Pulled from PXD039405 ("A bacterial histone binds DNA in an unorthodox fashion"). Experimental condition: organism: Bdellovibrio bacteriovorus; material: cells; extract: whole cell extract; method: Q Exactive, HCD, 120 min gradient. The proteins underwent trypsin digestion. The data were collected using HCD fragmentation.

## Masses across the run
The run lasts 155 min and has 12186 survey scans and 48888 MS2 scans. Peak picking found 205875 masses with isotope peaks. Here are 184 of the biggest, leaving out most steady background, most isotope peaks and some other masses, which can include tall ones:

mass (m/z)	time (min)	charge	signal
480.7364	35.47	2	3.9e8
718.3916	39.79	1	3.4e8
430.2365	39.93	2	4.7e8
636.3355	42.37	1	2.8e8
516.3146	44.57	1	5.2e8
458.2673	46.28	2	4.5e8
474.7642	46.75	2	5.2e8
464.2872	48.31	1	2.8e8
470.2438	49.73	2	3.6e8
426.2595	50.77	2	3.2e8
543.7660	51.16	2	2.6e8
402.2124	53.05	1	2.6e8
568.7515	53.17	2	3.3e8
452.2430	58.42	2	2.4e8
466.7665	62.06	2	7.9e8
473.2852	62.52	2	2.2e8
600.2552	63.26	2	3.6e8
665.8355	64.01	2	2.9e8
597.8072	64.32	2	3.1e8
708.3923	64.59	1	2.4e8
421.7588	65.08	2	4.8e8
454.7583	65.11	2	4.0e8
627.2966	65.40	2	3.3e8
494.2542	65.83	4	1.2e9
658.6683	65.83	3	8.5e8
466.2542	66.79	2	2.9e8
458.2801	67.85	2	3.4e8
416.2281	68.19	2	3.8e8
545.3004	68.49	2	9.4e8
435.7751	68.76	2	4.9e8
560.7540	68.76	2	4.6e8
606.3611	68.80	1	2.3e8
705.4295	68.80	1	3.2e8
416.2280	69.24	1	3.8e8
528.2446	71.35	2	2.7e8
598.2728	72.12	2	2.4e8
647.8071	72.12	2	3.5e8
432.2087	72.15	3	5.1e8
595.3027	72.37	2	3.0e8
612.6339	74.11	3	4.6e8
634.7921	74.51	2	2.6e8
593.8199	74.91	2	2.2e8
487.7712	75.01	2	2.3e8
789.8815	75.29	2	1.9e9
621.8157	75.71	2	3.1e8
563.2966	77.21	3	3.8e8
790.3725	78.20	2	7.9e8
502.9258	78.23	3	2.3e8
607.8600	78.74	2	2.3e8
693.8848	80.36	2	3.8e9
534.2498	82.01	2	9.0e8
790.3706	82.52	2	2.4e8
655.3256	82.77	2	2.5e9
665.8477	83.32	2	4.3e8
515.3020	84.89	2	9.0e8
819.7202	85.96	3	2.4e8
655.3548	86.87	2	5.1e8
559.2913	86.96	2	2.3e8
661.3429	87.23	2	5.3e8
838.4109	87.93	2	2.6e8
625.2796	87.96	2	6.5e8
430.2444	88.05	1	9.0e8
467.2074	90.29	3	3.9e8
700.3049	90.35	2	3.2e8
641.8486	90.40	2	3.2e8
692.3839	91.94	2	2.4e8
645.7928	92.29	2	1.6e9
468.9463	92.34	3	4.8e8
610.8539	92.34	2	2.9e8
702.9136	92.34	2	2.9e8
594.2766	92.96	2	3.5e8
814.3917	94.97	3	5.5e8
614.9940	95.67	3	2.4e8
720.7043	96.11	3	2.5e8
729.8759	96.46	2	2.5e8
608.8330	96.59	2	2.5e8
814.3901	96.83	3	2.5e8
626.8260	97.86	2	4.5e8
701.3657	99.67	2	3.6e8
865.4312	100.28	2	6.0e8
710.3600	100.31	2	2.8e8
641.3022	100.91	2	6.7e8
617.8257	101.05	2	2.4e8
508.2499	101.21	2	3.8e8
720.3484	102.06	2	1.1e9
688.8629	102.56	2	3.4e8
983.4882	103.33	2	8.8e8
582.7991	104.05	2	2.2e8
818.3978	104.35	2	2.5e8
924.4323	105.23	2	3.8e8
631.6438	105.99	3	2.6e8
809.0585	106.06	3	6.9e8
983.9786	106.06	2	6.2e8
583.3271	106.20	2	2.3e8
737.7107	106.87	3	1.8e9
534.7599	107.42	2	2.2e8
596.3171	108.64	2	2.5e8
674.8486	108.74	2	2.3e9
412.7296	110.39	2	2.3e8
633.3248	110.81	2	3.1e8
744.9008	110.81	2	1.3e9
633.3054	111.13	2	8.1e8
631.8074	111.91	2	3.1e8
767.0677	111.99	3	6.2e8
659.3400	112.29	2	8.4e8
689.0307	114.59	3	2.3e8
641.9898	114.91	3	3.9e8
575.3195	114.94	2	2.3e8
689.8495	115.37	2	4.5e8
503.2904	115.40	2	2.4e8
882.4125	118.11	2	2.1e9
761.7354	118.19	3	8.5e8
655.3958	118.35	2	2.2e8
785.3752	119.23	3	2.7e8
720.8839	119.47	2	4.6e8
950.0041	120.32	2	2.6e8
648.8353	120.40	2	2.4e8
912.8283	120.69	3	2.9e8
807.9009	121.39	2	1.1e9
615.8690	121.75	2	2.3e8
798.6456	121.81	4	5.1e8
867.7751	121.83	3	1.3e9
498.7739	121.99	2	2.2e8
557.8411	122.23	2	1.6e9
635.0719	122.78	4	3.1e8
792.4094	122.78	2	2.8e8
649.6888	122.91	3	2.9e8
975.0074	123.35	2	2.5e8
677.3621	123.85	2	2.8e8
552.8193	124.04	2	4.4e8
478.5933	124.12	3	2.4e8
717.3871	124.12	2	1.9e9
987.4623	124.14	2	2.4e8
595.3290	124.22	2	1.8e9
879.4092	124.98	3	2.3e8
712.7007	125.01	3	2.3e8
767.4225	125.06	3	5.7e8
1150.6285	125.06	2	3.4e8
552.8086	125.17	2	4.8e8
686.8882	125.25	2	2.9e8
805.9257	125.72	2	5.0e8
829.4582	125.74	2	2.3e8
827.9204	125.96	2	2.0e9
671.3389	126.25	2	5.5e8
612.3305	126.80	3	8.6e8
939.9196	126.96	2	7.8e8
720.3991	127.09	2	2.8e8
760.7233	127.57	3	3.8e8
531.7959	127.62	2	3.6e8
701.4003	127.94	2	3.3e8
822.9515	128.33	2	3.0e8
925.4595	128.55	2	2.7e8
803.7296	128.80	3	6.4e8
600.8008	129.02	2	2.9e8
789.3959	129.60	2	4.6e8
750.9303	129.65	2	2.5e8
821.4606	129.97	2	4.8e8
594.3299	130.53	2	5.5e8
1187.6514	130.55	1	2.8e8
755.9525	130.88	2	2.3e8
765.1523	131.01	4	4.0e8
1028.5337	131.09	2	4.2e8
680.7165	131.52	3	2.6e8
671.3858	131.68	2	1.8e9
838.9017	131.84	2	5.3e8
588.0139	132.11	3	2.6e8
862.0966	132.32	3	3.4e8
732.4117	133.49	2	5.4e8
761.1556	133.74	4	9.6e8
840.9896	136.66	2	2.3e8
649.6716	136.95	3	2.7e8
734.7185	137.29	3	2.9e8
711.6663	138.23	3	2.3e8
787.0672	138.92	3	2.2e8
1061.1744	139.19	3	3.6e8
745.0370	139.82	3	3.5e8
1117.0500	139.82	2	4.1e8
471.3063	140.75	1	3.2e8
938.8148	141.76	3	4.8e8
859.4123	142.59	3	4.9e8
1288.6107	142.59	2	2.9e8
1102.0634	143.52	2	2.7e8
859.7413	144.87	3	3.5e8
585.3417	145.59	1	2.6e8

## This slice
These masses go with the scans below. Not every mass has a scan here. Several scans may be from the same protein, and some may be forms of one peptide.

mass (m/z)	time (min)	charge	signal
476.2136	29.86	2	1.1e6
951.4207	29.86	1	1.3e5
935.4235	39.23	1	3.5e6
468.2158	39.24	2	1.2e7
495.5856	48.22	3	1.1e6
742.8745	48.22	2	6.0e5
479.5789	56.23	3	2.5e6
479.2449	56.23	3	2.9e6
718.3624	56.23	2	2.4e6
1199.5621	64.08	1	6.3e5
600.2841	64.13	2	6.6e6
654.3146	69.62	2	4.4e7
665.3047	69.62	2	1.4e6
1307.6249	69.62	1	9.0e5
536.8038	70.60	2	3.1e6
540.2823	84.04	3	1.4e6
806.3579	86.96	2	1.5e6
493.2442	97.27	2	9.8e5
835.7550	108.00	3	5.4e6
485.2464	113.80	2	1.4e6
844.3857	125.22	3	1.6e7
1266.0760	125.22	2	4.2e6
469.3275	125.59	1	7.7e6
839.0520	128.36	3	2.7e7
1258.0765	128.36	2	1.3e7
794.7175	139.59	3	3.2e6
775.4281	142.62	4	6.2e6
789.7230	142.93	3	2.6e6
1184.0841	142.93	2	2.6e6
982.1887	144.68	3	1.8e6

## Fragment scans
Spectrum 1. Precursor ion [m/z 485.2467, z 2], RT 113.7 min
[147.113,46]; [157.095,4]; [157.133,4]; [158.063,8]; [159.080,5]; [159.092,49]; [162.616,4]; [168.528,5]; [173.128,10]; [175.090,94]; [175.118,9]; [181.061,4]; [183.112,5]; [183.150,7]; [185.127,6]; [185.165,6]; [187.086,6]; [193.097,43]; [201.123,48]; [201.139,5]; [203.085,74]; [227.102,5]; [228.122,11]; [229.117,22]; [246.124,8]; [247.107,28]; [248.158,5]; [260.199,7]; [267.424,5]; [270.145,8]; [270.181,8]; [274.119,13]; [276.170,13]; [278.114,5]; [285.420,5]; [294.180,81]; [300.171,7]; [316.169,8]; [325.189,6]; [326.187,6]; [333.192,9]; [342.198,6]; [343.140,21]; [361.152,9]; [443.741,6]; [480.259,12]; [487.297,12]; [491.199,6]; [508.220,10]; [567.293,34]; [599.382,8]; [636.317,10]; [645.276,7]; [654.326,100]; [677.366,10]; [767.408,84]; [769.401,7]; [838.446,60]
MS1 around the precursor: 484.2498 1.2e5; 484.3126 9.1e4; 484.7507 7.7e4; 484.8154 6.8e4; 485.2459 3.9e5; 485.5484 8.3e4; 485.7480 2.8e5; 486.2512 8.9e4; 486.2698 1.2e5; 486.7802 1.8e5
Rank 1: MAISSWFK (prob. 0.99)
Annotation: y1 (147.113), int AI-CO (157.133), immonium W (159.092), int IS-CO (173.128), a2 (175.090), int IS-H2O (183.112), int AI (185.127), int IS (201.123), b2 (203.085), int SW-CO (246.124), int SW (274.119), y2-H2O (276.170), y2 (294.180), b3 (316.169), int SSW-H2O (343.140), int SSW (361.152), y3 (480.259), int SSWF (508.220), y4 (567.293), y5-H2O (636.317), y5 (654.326), y6 (767.408), y7 (838.446)

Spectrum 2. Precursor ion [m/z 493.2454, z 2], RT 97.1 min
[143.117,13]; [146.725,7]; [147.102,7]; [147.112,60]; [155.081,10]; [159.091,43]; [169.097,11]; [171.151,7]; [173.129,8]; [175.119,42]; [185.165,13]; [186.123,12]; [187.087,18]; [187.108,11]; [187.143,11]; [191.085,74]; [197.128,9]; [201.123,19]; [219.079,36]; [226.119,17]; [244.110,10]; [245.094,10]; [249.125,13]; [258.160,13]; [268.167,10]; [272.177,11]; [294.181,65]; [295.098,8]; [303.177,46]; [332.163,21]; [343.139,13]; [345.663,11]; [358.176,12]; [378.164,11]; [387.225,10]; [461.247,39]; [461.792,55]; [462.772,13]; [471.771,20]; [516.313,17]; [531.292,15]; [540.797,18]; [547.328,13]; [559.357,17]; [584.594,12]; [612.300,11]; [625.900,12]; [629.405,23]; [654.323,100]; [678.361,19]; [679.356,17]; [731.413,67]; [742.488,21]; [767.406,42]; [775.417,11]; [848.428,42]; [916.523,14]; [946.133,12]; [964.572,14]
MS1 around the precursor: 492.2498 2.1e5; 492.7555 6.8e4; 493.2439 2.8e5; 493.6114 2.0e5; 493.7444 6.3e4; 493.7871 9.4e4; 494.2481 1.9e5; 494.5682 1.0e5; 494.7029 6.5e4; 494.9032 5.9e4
Compared with scan 1, the neutral mass is about 16.00 Da heavier. Recurring here: that scan's y1, y2, y5 and y6. Moved by the same mass: that scan's b2 to 219.079, b3 to 332.163.
Rank 1: M[Oxidation]AISSWFK (prob. 0.95)
Annotation: y1 (147.112), b2-CH4SO (155.081), immonium W (159.091), a2 (191.085), b2 (219.079), b3-CH4SO (268.167), y2 (294.181), b3 (332.163), prec-CH4SO^2 (461.247), y5 (654.323), y6 (767.406)

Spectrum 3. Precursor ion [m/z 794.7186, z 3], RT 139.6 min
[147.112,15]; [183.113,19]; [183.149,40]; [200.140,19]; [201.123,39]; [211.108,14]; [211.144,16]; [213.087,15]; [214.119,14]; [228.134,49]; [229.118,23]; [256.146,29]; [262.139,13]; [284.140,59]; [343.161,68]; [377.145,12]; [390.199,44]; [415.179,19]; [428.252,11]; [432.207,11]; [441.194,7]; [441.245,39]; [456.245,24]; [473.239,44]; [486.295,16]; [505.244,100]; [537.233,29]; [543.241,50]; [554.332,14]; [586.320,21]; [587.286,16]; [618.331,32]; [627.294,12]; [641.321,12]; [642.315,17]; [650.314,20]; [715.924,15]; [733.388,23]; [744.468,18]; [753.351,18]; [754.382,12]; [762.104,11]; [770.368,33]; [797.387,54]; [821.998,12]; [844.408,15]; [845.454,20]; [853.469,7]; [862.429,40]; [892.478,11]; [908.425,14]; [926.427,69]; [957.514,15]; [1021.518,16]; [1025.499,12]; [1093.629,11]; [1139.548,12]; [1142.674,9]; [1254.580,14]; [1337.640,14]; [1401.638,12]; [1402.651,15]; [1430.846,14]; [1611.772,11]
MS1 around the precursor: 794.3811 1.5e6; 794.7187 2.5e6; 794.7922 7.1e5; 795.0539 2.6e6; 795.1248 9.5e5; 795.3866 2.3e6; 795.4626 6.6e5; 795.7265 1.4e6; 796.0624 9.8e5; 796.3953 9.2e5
Rank 1: DINIMGSMLNDAYVNIIPNM[Oxidation]K (prob. 0.90)
Annotation: y1 (147.112), a2 (201.123), b2-H2O (211.108), b2 (229.118), b3 (343.161), a4 (428.252), y4-CH4SO (441.245), b4 (456.245), y4 (505.244), y5-CH4SO (554.332), b5 (587.286), y5 (618.331), y7 (845.454)
Likely co-fragmented peptide: LNPWMQPIFDNVEFLM[Oxidation]GADK (3+), giving b2 (228.134), y2 (262.139), y4 (390.199), y5 (537.233), y6 (650.314), b6 (770.368), y7 (797.387), y8 (926.427), y9 (1025.499), y12 (1401.638), y14 (1611.772)

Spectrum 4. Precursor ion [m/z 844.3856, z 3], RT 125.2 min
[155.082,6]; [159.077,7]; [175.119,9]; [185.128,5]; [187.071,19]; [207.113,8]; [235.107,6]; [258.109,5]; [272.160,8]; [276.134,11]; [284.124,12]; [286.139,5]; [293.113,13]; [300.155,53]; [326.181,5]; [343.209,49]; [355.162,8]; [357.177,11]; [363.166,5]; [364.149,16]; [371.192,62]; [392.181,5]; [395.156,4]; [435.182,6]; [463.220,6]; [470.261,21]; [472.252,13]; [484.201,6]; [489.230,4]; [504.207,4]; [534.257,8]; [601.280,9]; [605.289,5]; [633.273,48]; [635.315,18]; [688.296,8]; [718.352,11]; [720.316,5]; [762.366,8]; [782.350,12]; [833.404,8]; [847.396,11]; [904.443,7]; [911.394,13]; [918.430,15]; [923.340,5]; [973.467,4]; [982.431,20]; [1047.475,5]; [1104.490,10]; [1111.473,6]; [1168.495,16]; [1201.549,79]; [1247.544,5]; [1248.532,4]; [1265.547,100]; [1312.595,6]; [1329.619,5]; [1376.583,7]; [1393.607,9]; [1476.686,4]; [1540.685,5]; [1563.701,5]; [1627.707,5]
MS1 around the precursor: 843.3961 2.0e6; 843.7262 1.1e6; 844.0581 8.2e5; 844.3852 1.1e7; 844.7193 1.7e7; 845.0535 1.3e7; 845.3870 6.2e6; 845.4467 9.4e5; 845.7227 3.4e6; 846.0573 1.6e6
Rank 1: DAIAVYEAASFQPGEAEM[Oxidation]YEPAR (prob. 0.99)
Annotation: int PG (155.082), a2 (159.077), y1 (175.119), int AI (185.128), b2 (187.071), int SF-CO (207.113), int SF (235.107), int GEA (258.109), a3 (272.160), int FQ (276.134), int PGE (284.124), int YE (293.113), b3 (300.155), y3-NH3 (326.181), y3 (343.209), int PGEA (355.162), int SFQ (363.166), int YEA (364.149), b4 (371.192), int VYE (392.181), int AVYE (463.220), b5 (470.261), y4 (472.252), int PGEAE (484.201), y11-CH4SO^2 (601.280), y11^2 (633.273), y5 (635.315), y12-H2O^2 (688.296), y6-CH4SO (718.352), b7 (762.366), y6 (782.350), b8 (833.404), y7-CH4SO (847.396), b9 (904.443), y7 (911.394), y8-CH4SO (918.430), b10-H2O (973.467), y8 (982.431), y9-CH4SO (1047.475), y10-CH4SO (1104.490), y9 (1111.473), y10 (1168.495), y11-CH4SO (1201.549), y11-H2O (1247.544), y11-NH3 (1248.532), y11 (1265.547), y12-NH3 (1376.583), y12 (1393.607), y13 (1540.685), y14-CH4SO (1563.701), y14 (1627.707)

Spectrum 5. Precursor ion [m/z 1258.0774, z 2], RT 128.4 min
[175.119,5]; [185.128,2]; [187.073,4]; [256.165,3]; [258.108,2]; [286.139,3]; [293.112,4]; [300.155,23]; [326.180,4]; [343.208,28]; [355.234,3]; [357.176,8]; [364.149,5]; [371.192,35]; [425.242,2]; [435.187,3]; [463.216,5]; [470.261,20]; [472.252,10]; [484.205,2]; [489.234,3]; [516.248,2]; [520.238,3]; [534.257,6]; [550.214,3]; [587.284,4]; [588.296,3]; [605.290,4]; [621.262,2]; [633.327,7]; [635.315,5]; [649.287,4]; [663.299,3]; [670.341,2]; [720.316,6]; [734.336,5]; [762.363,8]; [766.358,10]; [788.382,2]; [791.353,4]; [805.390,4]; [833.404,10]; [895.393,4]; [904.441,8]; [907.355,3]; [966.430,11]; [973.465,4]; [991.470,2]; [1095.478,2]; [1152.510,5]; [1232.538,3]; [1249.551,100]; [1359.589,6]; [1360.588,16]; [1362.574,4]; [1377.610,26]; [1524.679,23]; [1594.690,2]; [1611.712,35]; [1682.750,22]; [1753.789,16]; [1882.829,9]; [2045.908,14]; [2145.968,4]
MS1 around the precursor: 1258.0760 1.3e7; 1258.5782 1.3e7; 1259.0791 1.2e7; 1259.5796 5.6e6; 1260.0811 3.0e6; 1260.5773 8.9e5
Against scan 4, this peptide measures about 15.99 Da lighter. Recurring here: scan 4's b5, b7, b8, b9, y1, y3, y4 and y5. Shifted by that mass: scan 4's y6 to 766.358, y7 to 895.393, y8 to 966.430, y9 to 1095.478, y10 to 1152.510.
Rank 1: DAIAVYEAASFQPGEAEMYEPAR (prob. 0.99)
Annotation: y1 (175.119), int AI (185.128), b2 (187.073), int AIA (256.165), int GEA (258.108), int YE (293.112), b3 (300.155), y3-NH3 (326.180), y3 (343.208), int AIAV (355.234), int YEA (364.149), b4 (371.192), int YEAA (435.187), int AVYE (463.216), b5 (470.261), y4 (472.252), int PGEAE (484.205), b6 (633.327), y5 (635.315), b7 (762.363), y6 (766.358), b8 (833.404), y7 (895.393), b9 (904.441), y8 (966.430), b10-H2O (973.465), b10 (991.470), y9 (1095.478), y10 (1152.510), y11 (1249.551), y12-H2O (1359.589), y12-NH3 (1360.588), y12 (1377.610), y13 (1524.679), y14-NH3 (1594.690), y14 (1611.712), y15 (1682.750), y16 (1753.789), y17 (1882.829), y18 (2045.908)

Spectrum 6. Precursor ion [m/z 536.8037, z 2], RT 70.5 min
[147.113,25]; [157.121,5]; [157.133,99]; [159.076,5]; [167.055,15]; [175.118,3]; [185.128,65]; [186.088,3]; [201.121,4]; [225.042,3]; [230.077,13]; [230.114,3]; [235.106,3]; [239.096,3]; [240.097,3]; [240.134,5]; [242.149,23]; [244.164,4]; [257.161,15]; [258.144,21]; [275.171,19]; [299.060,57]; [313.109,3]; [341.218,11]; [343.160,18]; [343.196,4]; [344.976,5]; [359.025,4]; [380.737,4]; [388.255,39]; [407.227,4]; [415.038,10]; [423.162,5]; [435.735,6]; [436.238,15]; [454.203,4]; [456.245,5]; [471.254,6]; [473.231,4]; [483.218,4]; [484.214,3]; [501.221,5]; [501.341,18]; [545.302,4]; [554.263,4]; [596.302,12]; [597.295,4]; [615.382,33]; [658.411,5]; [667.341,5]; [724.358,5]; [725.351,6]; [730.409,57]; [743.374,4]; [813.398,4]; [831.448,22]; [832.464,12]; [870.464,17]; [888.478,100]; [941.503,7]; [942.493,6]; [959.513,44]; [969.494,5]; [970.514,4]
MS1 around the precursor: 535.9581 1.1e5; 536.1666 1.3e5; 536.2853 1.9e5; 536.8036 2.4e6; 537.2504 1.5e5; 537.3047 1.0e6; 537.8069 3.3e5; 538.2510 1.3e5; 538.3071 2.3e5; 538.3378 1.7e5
Rank 1: LAGTN[Deamidated]NILQK (prob. 0.98)
Annotation: y1 (147.113), a2 (157.133), int GT (159.076), b2 (185.128), int N[Deamidated]N (230.077), int AGT (230.114), b3 (242.149), y2-H2O (257.161), y2-NH3 (258.144), y2 (275.171), int NIL (341.218), int N[Deamidated]NI (343.160), b4 (343.196), y3 (388.255), y7-H2O^2 (407.227), y8-H2O^2 (435.735), int N[Deamidated]NIL (456.245), y9-H2O^2 (471.254), y4 (501.341), y5 (615.382), b7-H2O (667.341), y6 (730.409), y7 (831.448), y8-H2O (870.464), y8 (888.478), y9-H2O (941.503), y9-NH3 (942.493), y9 (959.513)

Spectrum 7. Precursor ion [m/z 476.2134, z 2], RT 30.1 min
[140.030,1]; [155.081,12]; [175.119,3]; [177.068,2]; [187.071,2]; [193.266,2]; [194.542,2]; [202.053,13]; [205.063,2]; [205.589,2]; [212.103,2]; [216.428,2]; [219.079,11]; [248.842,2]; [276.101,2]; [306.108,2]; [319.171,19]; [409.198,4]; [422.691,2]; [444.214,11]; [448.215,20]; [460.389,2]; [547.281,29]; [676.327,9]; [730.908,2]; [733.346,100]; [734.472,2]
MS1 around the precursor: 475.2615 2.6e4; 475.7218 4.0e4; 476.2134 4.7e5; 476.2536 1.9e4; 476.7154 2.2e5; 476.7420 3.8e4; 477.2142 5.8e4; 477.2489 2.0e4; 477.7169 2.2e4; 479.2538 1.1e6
Rank 1: AM[Oxidation]GEVEGSR (prob. 0.99)
Annotation: b2-CH4SO (155.081), y1 (175.119), int M[Oxidation]G-CO (177.068), int GE (187.071), int M[Oxidation]G (205.063), b3-CH4SO (212.103), b2 (219.079), b3 (276.101), y3 (319.171), prec-CH4SO^2 (444.214), y4 (448.215), y5 (547.281), y6 (676.327), y7 (733.346)

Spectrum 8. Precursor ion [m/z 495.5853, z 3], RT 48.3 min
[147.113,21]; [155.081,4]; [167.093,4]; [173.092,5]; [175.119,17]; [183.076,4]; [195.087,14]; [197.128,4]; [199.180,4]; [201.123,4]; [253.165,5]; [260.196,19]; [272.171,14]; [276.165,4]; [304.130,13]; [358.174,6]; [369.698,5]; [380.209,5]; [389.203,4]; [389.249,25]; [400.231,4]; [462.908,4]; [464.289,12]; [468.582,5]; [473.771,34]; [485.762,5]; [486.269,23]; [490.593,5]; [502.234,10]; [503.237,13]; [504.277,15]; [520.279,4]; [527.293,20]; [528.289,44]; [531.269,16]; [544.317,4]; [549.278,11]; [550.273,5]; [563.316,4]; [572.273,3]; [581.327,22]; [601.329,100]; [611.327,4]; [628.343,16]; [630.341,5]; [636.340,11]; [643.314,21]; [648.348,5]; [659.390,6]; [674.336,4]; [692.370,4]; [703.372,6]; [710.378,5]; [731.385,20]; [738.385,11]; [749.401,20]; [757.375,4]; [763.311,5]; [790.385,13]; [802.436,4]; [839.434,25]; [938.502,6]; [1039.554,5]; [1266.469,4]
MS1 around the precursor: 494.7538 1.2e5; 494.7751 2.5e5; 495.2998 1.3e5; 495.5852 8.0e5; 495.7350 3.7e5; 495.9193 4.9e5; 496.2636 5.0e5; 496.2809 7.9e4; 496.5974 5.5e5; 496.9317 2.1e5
Rank 1: LREQM[Oxidation]TEGTYLK (prob. 0.90)
Annotation: y1 (147.113), b2-NH3 (253.165), y2 (260.196), b4 (527.293), y5-H2O (563.316), y5 (581.327), b5 (674.336), y6-H2O (692.370), y6 (710.378), b6-H2O (757.375)

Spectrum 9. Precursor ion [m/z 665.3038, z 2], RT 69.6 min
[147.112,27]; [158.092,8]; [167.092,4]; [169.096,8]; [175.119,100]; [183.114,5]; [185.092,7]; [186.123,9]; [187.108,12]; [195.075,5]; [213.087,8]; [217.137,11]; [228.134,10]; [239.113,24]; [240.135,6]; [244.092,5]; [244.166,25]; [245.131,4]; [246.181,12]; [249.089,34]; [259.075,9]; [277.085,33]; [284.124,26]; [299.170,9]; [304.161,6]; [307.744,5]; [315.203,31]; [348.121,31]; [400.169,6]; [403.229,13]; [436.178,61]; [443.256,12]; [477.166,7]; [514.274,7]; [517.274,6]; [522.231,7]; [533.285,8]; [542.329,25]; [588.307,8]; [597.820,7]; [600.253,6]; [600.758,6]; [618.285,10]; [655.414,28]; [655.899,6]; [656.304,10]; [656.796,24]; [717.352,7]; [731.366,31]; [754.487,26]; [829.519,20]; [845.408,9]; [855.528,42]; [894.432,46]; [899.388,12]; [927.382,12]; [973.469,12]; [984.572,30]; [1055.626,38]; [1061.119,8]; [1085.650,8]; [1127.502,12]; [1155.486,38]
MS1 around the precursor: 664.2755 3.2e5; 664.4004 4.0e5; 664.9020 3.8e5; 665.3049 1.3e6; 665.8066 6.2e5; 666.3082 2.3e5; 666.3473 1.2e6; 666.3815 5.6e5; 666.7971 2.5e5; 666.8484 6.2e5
Rank 1: LNADYAQEVER and a sodium ion in place of a proton (+21.982 Da), position not fixed by the fragments (prob. 0.90)
Annotation: y1-NH3 (158.092), y1 (175.119), b2 (228.134), b3 (299.170), y2 (304.161), y3 (403.229), b4 (436.178), y10-NH3^2 (600.253), y10-NH3^2 13C (600.758), prec-H2O^2 (656.304), prec-NH3^2 (656.796), y6 (731.366), y7 (894.432), a8 (899.388), b8 (927.382), a10 (1127.502), b10 (1155.486)

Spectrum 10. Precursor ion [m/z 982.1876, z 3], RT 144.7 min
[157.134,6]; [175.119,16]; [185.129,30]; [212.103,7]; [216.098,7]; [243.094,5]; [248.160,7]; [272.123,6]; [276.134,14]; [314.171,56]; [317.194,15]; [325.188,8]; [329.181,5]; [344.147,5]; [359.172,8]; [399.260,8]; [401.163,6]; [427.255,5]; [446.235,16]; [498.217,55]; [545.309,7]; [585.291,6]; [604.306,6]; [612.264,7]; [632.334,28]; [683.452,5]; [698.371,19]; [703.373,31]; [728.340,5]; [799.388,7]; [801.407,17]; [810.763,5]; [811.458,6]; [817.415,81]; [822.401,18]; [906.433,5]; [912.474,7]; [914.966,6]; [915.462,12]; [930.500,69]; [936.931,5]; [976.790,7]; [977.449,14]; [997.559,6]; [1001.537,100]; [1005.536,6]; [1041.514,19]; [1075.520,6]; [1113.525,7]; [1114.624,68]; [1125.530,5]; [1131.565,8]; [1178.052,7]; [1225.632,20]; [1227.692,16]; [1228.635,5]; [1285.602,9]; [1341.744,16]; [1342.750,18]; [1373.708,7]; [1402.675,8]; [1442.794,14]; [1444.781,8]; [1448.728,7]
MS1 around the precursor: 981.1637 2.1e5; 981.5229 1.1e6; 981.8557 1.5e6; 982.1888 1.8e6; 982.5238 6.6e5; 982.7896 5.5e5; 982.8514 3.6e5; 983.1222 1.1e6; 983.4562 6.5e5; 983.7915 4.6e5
Rank 1: IADITSVIDDIAFQTNLLALNASVEAAR (prob. 0.90)
Annotation: a2 (157.134), y1 (175.119), b2 (185.129), int TN (216.098), int EAA (272.123), int FQ (276.134), y3 (317.194), int TNL (329.181), int IDD (344.147), y4 (446.235), y5 (545.309), y6 (632.334), y7 (703.373), y8 (817.415), y9 (930.500), y10 (1001.537), y11 (1114.624), y13 (1341.744), y13 13C (1342.750), y14 (1442.794)

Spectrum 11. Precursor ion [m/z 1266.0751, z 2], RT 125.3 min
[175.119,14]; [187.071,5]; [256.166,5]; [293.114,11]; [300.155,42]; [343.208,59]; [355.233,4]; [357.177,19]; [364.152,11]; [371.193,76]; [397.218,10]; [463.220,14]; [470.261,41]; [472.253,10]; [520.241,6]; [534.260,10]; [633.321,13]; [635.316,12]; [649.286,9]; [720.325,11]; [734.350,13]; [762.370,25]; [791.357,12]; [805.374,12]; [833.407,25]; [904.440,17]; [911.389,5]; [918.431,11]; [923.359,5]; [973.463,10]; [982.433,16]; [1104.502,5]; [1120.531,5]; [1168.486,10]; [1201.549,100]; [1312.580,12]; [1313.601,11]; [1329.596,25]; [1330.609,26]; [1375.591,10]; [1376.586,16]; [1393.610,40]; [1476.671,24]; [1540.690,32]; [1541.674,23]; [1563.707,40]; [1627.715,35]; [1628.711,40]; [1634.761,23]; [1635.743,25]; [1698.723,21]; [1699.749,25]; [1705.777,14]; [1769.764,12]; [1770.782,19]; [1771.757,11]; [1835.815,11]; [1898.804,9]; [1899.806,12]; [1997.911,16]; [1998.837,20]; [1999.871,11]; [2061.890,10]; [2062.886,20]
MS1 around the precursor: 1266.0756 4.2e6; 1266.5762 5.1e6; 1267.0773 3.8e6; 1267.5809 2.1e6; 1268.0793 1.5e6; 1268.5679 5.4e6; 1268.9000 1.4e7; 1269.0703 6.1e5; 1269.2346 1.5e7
Same neutral mass as scan 4, in a different charge state and at about the same time. Shared peaks include scan 4's y4, y5, y7, y8, y10, y12, y13 and y14.
Rank 1: DAIAVYEAASFQPGEAEM[Oxidation]YEPAR (prob. 0.99)
Annotation: y1 (175.119), b2 (187.071), int AIA (256.166), int YE (293.114), b3 (300.155), y3 (343.208), int AIAV (355.233), int YEA (364.152), b4 (371.193), int AVYE (463.220), b5 (470.261), y4 (472.253), b6 (633.321), y5 (635.316), b7 (762.370), b8 (833.407), b9 (904.440), y7 (911.389), y8-CH4SO (918.431), b10-H2O (973.463), y8 (982.433), y10-CH4SO (1104.502), b11-H2O (1120.531), y10 (1168.486), y11-CH4SO (1201.549), y12-H2O (1375.591), y12-NH3 (1376.586), y12 (1393.610), y13-CH4SO (1476.671), y13 (1540.690), y14-CH4SO (1563.707), y14 (1627.715), y14 13C (1628.711), y15 (1698.723), y16-CH4SO (1705.777), y16 (1769.764), y16 13C (1770.782), y17 (1898.804), y17 13C (1899.806), y18 (2061.890), y18 13C (2062.886)

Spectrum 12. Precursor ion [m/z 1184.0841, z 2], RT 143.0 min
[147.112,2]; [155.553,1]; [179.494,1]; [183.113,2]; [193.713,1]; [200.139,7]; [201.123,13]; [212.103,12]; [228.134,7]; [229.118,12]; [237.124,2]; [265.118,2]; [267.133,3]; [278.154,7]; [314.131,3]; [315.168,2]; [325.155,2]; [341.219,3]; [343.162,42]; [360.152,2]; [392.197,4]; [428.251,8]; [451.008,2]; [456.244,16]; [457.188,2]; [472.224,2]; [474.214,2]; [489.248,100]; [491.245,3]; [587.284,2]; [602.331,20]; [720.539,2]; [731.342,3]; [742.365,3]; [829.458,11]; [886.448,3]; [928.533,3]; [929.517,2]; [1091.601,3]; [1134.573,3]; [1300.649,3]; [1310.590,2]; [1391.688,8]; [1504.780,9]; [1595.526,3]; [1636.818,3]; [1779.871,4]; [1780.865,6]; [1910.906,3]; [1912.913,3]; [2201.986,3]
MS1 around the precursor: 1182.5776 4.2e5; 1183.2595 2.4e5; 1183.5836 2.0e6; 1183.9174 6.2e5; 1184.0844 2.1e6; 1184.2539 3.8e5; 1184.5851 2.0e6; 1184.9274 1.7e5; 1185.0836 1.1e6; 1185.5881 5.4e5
Rank 1: DINIMGSMLNDAYVNIIPNMK picked at isotope +1 (prob. 0.99)
Annotation: y1 (147.112), int IN-CO (200.139), a2 (201.123), int PN (212.103), int IN (228.134), b2 (229.118), y2 (278.154), a3 (315.168), int INI (341.219), b3 (343.162), y3 (392.197), a4 (428.251), b4 (456.244), y4-NH3 (472.224), y4 (489.248), b5 (587.284), y5 (602.331), b7 (731.342), y7 (829.458), y8 (928.533), y9 (1091.601), y12 (1391.688), y13 (1504.780), y16 (1779.871), y16 13C (1780.865), y17 (1910.906)

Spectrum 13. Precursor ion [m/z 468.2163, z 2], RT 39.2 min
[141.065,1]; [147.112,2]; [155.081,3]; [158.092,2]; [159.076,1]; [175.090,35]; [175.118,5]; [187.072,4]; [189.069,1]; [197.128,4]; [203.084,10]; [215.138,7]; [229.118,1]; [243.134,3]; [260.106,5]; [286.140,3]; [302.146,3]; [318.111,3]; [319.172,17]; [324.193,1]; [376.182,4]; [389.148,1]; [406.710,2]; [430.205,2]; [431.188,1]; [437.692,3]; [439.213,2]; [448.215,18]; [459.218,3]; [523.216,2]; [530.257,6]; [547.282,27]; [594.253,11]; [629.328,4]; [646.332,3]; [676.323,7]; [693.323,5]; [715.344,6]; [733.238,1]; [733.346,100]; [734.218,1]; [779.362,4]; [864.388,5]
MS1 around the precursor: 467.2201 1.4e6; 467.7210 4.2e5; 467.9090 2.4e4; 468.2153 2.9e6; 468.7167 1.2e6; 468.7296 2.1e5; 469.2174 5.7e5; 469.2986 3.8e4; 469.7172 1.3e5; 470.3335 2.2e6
Relative to scan 7, this peptide measures about 15.99 Da lighter. Shared peaks include scan 7's y1, y3, y4, y5, y6 and y7. Shifted by that mass: scan 7's b2 to 203.084, b3 to 260.106.
Rank 1: AMGEVEGSR (prob. 0.99)
Annotation: y1-NH3 (158.092), int GE-CO (159.076), a2 (175.090), y1 (175.118), int GE (187.072), int MG (189.069), b2 (203.084), int EV (229.118), b3 (260.106), int GEV (286.140), y3-NH3 (302.146), int MGE (318.111), y3 (319.172), b4 (389.148), y4-H2O (430.205), y4-NH3 (431.188), y4 (448.215), y5-NH3 (530.257), y5 (547.282), y6 (676.323), y7 (733.346), y8 (864.388)

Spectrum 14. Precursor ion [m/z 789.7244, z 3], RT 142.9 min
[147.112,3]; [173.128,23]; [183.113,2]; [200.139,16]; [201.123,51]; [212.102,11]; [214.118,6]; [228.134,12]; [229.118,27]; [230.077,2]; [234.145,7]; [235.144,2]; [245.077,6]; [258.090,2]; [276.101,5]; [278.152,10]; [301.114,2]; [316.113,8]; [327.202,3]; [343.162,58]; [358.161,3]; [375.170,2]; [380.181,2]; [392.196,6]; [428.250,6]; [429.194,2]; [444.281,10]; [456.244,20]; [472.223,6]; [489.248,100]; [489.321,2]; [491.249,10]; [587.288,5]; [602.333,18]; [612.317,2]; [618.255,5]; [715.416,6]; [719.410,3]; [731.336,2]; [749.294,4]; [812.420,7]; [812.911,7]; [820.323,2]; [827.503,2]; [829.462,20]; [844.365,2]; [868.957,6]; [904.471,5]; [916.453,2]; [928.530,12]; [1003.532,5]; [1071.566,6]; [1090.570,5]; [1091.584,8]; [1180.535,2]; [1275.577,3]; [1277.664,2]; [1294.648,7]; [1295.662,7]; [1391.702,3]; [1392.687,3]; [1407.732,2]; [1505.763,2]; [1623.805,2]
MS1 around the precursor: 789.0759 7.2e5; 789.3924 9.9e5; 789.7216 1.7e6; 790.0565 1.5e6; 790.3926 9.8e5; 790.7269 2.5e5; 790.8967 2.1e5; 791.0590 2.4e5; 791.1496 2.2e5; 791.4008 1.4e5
Rank 1: DINIMGSMLNDAYVNIIPNMK picked at isotope +1 (prob. 0.98)
Annotation: y1 (147.112), int IN-CO (200.139), a2 (201.123), int PN (212.102), int VN (214.118), int IN (228.134), b2 (229.118), int ND (230.077), int MGS-H2O (258.090), int MGS (276.101), y2 (278.152), int NDA (301.114), int VNI (327.202), b3 (343.162), y3-NH3 (375.170), y3 (392.196), a4 (428.250), b4 (456.244), y4-NH3 (472.223), y4 (489.248), b5 (587.288), y5 (602.333), y6 (715.416), b7 (731.336), y7-NH3 (812.420), y7 (829.462), b8-H2O (844.365), y8 (928.530), y9 (1091.584), b12 (1275.577), y11 (1277.664), y12 (1391.702)

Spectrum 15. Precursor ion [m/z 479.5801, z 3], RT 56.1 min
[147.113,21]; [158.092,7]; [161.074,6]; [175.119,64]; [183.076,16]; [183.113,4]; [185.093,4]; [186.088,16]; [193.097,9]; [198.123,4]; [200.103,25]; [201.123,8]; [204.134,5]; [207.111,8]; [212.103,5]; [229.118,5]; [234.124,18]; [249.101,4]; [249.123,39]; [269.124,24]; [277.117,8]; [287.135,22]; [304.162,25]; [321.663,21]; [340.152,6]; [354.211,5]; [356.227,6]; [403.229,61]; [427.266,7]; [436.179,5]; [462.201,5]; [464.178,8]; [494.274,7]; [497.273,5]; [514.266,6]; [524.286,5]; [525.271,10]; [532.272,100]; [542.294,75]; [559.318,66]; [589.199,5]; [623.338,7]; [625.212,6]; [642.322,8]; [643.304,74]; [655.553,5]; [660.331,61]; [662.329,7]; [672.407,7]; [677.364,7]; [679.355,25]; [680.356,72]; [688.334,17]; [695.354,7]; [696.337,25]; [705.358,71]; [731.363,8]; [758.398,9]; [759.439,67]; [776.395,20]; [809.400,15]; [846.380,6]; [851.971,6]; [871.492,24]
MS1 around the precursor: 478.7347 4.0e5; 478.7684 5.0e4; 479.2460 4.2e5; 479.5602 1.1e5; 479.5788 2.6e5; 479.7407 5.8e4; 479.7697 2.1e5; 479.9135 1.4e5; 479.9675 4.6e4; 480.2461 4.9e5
Rank 1: KLNADYAQEVER picked at isotope +1 (prob. 0.99)
Annotation: y1-NH3 (158.092), y1 (175.119), int NA (186.088), int AQ (200.103), int EV-CO (201.123), int EV (229.118), y2-NH3 (287.135), y2 (304.162), y5-H2O^2 (321.663), b3 (356.227), y3 (403.229), b4 (427.266), int NADY (464.178), y4-H2O (514.266), b5-H2O (524.286), b5-NH3 (525.271), y4 (532.272), b5 (542.294), y5-H2O (642.322), y5-NH3 (643.304), y5 (660.331), a6 (677.364), b6-NH3 (688.334), b6 (705.358), y6 (731.363), b7 (776.395)

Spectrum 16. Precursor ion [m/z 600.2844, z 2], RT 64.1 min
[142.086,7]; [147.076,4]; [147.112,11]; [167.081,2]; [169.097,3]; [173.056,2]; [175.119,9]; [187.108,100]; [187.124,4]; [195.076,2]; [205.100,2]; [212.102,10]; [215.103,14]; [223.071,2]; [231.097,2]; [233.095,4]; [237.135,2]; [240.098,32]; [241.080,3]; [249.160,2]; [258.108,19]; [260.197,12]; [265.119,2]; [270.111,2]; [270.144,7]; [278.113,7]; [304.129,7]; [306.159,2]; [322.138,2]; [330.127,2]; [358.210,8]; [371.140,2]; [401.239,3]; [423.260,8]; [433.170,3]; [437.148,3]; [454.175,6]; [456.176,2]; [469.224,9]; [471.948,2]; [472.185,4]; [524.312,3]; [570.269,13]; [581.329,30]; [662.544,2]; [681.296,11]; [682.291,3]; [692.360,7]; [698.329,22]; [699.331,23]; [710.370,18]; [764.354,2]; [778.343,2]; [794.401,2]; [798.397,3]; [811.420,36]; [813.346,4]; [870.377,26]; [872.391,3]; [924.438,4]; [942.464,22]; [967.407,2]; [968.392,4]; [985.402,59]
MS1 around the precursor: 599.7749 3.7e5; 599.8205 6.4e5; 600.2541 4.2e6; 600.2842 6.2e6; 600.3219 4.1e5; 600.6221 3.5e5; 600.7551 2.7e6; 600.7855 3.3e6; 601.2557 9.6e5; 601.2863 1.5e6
Relative to scan 8, the neutral mass is about 285.18 Da lighter. The peaks in common include scan 8's y1, y2, y5 and y6.
Rank 1: EQMTEGTYLK (prob. 0.99)
Annotation: y1 (147.112), b2-H2O (240.098), b2-NH3 (241.080), b2 (258.108), y2 (260.197), int GTY-H2O (304.129), int GTY (322.138), b3-H2O (371.140), y3 (423.260), b4-H2O (472.185), y4 (524.312), y5 (581.329), y6-H2O (692.360), y6 (710.370), y7 (811.420), y8 (942.464)
Likely co-fragmented peptide: DVDGDQTYMR (2+), giving y1 (175.119), b2 (215.103), y2 (306.159), b3 (330.127), y3 (469.224), y4 (570.269), y5 (698.329), y7 (870.377), y8 (985.402)

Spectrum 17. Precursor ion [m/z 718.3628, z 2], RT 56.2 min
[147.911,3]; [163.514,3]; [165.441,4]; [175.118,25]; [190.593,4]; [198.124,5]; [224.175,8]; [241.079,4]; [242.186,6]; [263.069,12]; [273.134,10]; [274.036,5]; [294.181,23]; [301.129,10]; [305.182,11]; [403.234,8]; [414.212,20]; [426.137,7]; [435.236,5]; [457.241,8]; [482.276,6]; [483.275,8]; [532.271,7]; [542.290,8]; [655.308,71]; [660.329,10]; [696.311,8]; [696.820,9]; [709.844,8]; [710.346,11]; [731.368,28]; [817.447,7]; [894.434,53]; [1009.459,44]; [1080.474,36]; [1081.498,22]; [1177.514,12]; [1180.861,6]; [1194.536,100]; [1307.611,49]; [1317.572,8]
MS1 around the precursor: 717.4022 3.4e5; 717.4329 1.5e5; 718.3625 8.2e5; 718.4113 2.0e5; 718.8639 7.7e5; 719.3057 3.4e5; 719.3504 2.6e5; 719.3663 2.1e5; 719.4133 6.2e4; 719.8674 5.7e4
Against scan 9, the neutral mass is about 106.12 Da heavier. Shared peaks include scan 9's y1, y3, y6 and y7. Moved by the same mass: scan 9's b4 to 542.290 (b5 here).
Rank 1: KLNADYAQEVER (prob. 0.99)
Annotation: y1 (175.118), b2-H2O (224.175), b2 (242.186), y3 (403.234), y4 (532.271), b5 (542.290), y5 (660.329), prec-NH3^2 (709.844), prec-NH3^2 13C (710.346), y6 (731.368), y7 (894.434), y8 (1009.459), y10-NH3 (1177.514), y10 (1194.536), y11 (1307.611)

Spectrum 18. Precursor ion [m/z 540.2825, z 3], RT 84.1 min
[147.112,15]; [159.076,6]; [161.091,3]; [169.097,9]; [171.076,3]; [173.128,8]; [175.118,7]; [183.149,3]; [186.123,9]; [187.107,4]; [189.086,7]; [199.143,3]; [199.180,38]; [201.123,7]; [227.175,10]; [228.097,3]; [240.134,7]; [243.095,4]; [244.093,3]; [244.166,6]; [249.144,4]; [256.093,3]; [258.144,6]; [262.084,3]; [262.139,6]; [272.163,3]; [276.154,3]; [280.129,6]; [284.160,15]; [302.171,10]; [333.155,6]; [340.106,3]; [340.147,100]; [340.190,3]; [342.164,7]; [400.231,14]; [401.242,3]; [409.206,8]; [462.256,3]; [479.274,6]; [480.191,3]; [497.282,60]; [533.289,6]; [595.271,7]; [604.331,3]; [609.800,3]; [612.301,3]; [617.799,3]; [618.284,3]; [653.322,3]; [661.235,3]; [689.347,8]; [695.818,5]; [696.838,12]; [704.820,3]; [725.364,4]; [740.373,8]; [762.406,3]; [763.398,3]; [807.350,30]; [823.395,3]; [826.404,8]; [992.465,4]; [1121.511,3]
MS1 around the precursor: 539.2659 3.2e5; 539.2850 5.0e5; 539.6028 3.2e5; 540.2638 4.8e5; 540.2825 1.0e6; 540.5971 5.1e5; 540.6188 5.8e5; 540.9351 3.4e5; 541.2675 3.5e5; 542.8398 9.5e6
Rank 1: LISALEK[Carbamidomethyl]PDADFDK (prob. 0.75)
Annotation: y1 (147.112), a2 (199.180), b2 (227.175), y2 (262.139), y3 (409.206), y5 (595.271), y10^2 (617.799), y11^2 (653.322), y12^2 (696.838), y7 (807.350), y8 (992.465), y9 (1121.511)

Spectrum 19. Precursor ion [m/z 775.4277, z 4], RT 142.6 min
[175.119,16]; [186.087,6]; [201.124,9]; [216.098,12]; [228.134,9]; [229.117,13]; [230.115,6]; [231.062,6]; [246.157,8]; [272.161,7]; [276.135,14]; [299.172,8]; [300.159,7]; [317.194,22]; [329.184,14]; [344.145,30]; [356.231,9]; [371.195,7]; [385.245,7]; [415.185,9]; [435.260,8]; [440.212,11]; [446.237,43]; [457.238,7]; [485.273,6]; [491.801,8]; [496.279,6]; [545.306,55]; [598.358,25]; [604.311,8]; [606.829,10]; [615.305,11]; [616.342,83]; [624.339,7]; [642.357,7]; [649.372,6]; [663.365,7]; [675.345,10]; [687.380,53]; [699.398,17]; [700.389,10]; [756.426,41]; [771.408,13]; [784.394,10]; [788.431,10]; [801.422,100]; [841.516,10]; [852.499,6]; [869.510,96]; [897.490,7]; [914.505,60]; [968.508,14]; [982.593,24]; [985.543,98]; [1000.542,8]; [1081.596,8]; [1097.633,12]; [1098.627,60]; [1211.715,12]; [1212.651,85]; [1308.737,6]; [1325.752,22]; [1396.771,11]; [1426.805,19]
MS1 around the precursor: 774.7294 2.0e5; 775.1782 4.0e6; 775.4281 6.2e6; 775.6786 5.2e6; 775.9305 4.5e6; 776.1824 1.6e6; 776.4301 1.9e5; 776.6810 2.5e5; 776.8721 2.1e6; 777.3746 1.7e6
Rank 1: KVQEITGLIDDIAFQTNLLALNAAVEAAR picked at isotope +1 (prob. 0.90)
Annotation: y1 (175.119), int NA (186.087), int ID-CO (201.124), int TN (216.098), int VQ (228.134), int ID (229.117), int QT (230.115), int DD (231.062), y2 (246.157), int ITG (272.161), int FQ (276.135), int ALN (299.172), y6-NH3^2 (300.159), y3 (317.194), int TNL (329.184), int IDD (344.145), b3 (356.231), int QEI (371.195), int ITGL (385.245), int DDIA (415.185), b8^2 (435.260), y4 (446.237), b4 (485.273), b9^2 (491.801), y5 (545.306), b5 (598.358), b11^2 (606.829), y6 (616.342), b12^2 (663.365), y7 (687.380), b7 (756.426), y8-NH3 (784.394), y8 (801.422), a8 (841.516), b8 (869.510), y9-NH3 (897.490), y9 (914.505), b9 (982.593), y10 (985.543), b18^2 (1000.542), y11-NH3 (1081.596), y11 (1098.627), y12 (1211.715), b11 (1212.651), y13-NH3 (1308.737), b13 (1396.771), y14 (1426.805)

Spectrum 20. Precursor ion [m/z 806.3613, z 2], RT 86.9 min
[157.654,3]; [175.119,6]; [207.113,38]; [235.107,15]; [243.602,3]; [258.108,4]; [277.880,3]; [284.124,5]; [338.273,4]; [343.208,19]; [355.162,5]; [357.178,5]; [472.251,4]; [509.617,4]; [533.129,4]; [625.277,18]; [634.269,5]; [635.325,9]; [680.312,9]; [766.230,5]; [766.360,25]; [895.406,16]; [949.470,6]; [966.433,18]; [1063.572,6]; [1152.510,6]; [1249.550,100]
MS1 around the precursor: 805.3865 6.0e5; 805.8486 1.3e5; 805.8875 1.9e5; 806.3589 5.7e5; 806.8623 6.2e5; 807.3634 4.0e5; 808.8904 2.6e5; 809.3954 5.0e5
Against scan 5, the neutral mass is about 903.43 Da lighter. Recurring here: that scan's y1, y3, y4, y6, y7, y8, y10 and y11.
Rank 1: SFQPGEAEMYEPAR (prob. 0.99)
Annotation: y1 (175.119), a2 (207.113), b2 (235.107), int GEA (258.108), int PGE (284.124), y3 (343.208), int PGEA (355.162), y4 (472.251), y11^2 (625.277), y12-H2O^2 (680.312), y6 (766.360), y7 (895.406), y8 (966.433), y10 (1152.510), y11 (1249.550)

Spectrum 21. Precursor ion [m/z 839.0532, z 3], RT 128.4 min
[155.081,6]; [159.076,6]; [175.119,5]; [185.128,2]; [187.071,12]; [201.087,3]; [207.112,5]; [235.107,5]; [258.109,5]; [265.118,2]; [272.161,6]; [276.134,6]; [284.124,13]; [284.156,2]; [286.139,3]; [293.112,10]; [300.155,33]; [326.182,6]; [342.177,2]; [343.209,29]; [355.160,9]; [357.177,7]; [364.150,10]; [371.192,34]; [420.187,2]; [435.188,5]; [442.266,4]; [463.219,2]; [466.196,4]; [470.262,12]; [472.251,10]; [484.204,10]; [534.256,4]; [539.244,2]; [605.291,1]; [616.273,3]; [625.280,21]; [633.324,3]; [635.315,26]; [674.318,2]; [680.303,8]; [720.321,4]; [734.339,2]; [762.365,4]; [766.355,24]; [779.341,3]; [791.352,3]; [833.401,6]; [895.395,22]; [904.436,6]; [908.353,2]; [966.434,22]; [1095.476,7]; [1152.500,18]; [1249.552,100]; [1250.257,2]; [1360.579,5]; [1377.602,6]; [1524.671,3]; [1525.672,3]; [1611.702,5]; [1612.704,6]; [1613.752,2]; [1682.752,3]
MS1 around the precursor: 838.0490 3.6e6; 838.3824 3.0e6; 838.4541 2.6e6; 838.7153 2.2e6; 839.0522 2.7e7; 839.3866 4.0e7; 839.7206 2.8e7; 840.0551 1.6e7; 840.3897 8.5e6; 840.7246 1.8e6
The same neutral mass as scan 5, in a different charge state and at about the same time. Shared peaks include that scan's y8, y9, y10, y11, y12, y13, y14 and y15.
Rank 1: DAIAVYEAASFQPGEAEMYEPAR (prob. 0.99)
Annotation: int PG (155.081), a2 (159.076), y1 (175.119), int AI (185.128), b2 (187.071), int EA (201.087), int SF-CO (207.112), int SF (235.107), int GEA (258.109), int YE-CO (265.118), a3 (272.161), int FQ (276.134), int PGE (284.124), int YE (293.112), b3 (300.155), y3-NH3 (326.182), y3 (343.209), int PGEA (355.160), int YEA (364.150), b4 (371.192), int YEAA (435.188), a5 (442.266), int AVYE (463.219), b5 (470.262), y4 (472.251), int PGEAE (484.204), y11-H2O^2 (616.273), y11^2 (625.280), b6 (633.324), y5 (635.315), y12-H2O^2 (680.303), b7 (762.365), y6 (766.355), b8 (833.401), y7 (895.395), b9 (904.436), y8 (966.434), y9 (1095.476), y10 (1152.500), y11 (1249.552), y12-NH3 (1360.579), y12 (1377.602), y13 (1524.671), y13 13C (1525.672), y14 (1611.702), y14 13C (1612.704), y15 (1682.752)

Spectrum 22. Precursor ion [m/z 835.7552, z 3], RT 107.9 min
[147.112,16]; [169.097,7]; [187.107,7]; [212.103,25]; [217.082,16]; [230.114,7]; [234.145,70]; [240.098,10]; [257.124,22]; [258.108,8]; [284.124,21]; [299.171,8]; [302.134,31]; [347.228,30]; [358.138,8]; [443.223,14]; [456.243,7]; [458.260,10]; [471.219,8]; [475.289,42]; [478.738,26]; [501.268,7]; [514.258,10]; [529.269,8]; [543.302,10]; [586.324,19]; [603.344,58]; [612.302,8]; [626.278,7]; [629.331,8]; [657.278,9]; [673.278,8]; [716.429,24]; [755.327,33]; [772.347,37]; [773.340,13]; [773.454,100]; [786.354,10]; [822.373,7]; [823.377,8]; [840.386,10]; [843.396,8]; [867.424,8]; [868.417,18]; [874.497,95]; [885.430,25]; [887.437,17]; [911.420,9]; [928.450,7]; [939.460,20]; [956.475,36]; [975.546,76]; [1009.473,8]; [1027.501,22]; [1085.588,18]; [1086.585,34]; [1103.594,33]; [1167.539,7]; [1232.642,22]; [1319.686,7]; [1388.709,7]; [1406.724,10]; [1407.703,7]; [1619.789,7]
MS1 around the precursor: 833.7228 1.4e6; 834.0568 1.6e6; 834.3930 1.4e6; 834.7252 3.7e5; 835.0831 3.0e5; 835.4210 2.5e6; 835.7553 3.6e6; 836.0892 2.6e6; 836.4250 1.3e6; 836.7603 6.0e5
Rank 1: VSDLNNEIAAASSEQTTGIQQISK picked at isotope +1 (prob. 0.90)
Annotation: y1 (147.112), b2-H2O (169.097), b2 (187.107), int QT-H2O (212.103), int SE (217.082), int QT (230.114), y2 (234.145), int EQ-H2O (240.098), int QQ (257.124), int EQ (258.108), b3-H2O (284.124), int GIQ (299.171), b3 (302.134), y3 (347.228), int NNE (358.138), y4-NH3 (458.260), int LNNE (471.219), y4 (475.289), a5 (501.268), b5 (529.269), y10-H2O^2 (543.302), y5-NH3 (586.324), y5 (603.344), b6-NH3 (626.278), y6 (716.429), b7-NH3 (755.327), b7 (772.347), y7 (773.454), b8-H2O (867.424), b8-NH3 (868.417), y8 (874.497), b8 (885.430), b9 (956.475), y9 (975.546), b10 (1027.501), y10-H2O (1085.588), y10-NH3 (1086.585), y10 (1103.594), y11 (1232.642), y12 (1319.686), y13-H2O (1388.709), y13 (1406.724)

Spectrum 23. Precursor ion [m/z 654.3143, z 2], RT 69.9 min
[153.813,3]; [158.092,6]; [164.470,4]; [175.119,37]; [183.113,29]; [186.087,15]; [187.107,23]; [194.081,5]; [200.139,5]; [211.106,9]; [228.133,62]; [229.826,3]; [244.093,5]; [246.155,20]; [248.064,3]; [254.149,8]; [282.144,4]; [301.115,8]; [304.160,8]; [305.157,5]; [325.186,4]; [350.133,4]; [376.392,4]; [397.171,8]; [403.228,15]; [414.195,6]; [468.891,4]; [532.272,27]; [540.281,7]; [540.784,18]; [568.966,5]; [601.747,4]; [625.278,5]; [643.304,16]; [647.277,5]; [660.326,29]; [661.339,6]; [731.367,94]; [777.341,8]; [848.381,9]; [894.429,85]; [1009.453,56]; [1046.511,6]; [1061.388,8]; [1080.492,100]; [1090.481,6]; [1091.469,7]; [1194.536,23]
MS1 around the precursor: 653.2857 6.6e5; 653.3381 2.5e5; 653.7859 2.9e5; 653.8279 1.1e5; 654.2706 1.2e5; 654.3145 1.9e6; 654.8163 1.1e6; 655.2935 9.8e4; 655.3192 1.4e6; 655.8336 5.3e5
Compared with scan 9, this peptide measures about 21.98 Da lighter. Recurring here: scan 9's b2, y1, y2, y3, y6 and y7. Shifted by that mass: scan 9's b4 to 414.195.
Rank 1: LNADYAQEVER (prob. 0.99)
Annotation: y1-NH3 (158.092), y1 (175.119), int NA (186.087), a2 (200.139), b2-NH3 (211.106), b2 (228.133), b3-NH3 (282.144), int NAD (301.115), y2 (304.160), int ADY (350.133), b4-NH3 (397.171), y3 (403.228), b4 (414.195), y4 (532.272), y5-NH3 (643.304), y5 (660.326), y6 (731.367), y7 (894.429), y8 (1009.453), y9 (1080.492), y10 (1194.536)

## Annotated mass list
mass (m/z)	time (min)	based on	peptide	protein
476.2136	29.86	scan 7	AM[Oxidation]GEVEGSR	Chemotaxis protein (Q6MQ24)
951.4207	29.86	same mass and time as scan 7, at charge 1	AM[Oxidation]GEVEGSR	Chemotaxis protein (Q6MQ24)
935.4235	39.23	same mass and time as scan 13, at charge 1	AMGEVEGSR	Chemotaxis protein (Q6MQ24)
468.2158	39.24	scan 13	AMGEVEGSR	Chemotaxis protein (Q6MQ24)
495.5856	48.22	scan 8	LREQM[Oxidation]TEGTYLK	Chemotaxis protein (Q6MQ24)
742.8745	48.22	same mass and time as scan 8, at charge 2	LREQM[Oxidation]TEGTYLK	Chemotaxis protein (Q6MQ24)
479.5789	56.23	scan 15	KLNADYAQEVER picked at isotope +1	Chemotaxis protein (Q6MQ24)
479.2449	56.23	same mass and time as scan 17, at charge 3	KLNADYAQEVER	Chemotaxis protein (Q6MQ24)
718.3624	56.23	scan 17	KLNADYAQEVER	Chemotaxis protein (Q6MQ24)
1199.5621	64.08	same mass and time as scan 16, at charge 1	EQMTEGTYLK	Chemotaxis protein (Q6MQ24)
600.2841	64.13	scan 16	EQMTEGTYLK	Chemotaxis protein (Q6MQ24)
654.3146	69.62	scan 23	LNADYAQEVER	Chemotaxis protein (Q6MQ24)
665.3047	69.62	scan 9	LNADYAQEVER with a sodium ion in place of a proton (+21.982 Da) (unlocalised)	Chemotaxis protein (Q6MQ24)
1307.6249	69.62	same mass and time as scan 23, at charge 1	LNADYAQEVER	Chemotaxis protein (Q6MQ24)
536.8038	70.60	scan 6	LAGTN[Deamidated]NILQK	Chemotaxis protein (Q6MQ24)
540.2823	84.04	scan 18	LISALEK[Carbamidomethyl]PDADFDK (uncertain)	Chemotaxis protein (Q6MQ24), if the peptide is right
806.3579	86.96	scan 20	SFQPGEAEMYEPAR	Chemotaxis protein (Q6MQ24)
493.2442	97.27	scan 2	M[Oxidation]AISSWFK	Chemotaxis protein (Q6MQ24)
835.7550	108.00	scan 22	VSDLNNEIAAASSEQTTGIQQISK picked at isotope +1	tsr
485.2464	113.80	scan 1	MAISSWFK	Chemotaxis protein (Q6MQ24)
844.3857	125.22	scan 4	DAIAVYEAASFQPGEAEM[Oxidation]YEPAR	Chemotaxis protein (Q6MQ24)
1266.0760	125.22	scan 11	DAIAVYEAASFQPGEAEM[Oxidation]YEPAR	Chemotaxis protein (Q6MQ24)
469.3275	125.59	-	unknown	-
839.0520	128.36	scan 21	DAIAVYEAASFQPGEAEMYEPAR	Chemotaxis protein (Q6MQ24)
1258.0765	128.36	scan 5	DAIAVYEAASFQPGEAEMYEPAR	Chemotaxis protein (Q6MQ24)
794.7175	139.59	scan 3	DINIMGSMLNDAYVNIIPNM[Oxidation]K	Chemotaxis protein (Q6MQ24)
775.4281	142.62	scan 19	KVQEITGLIDDIAFQTNLLALNAAVEAAR picked at isotope +1	trg
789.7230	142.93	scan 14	DINIMGSMLNDAYVNIIPNMK picked at isotope +1	Chemotaxis protein (Q6MQ24)
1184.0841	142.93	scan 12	DINIMGSMLNDAYVNIIPNMK picked at isotope +1	Chemotaxis protein (Q6MQ24)
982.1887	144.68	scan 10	IADITSVIDDIAFQTNLLALNASVEAAR	a variant or close relative of Chemotaxis protein (Q6MQ24)

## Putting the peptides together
- Scans 1, 2, 3, 4, 5, 6, 7, 8, 9, 10, 11, 12, 13, 14, 15, 16, 17, 20, 21 and 23: 11 peptides of Chemotaxis protein (Bd0663, Q6MQ24) or of its close relatives. Scan 18 may belong here too.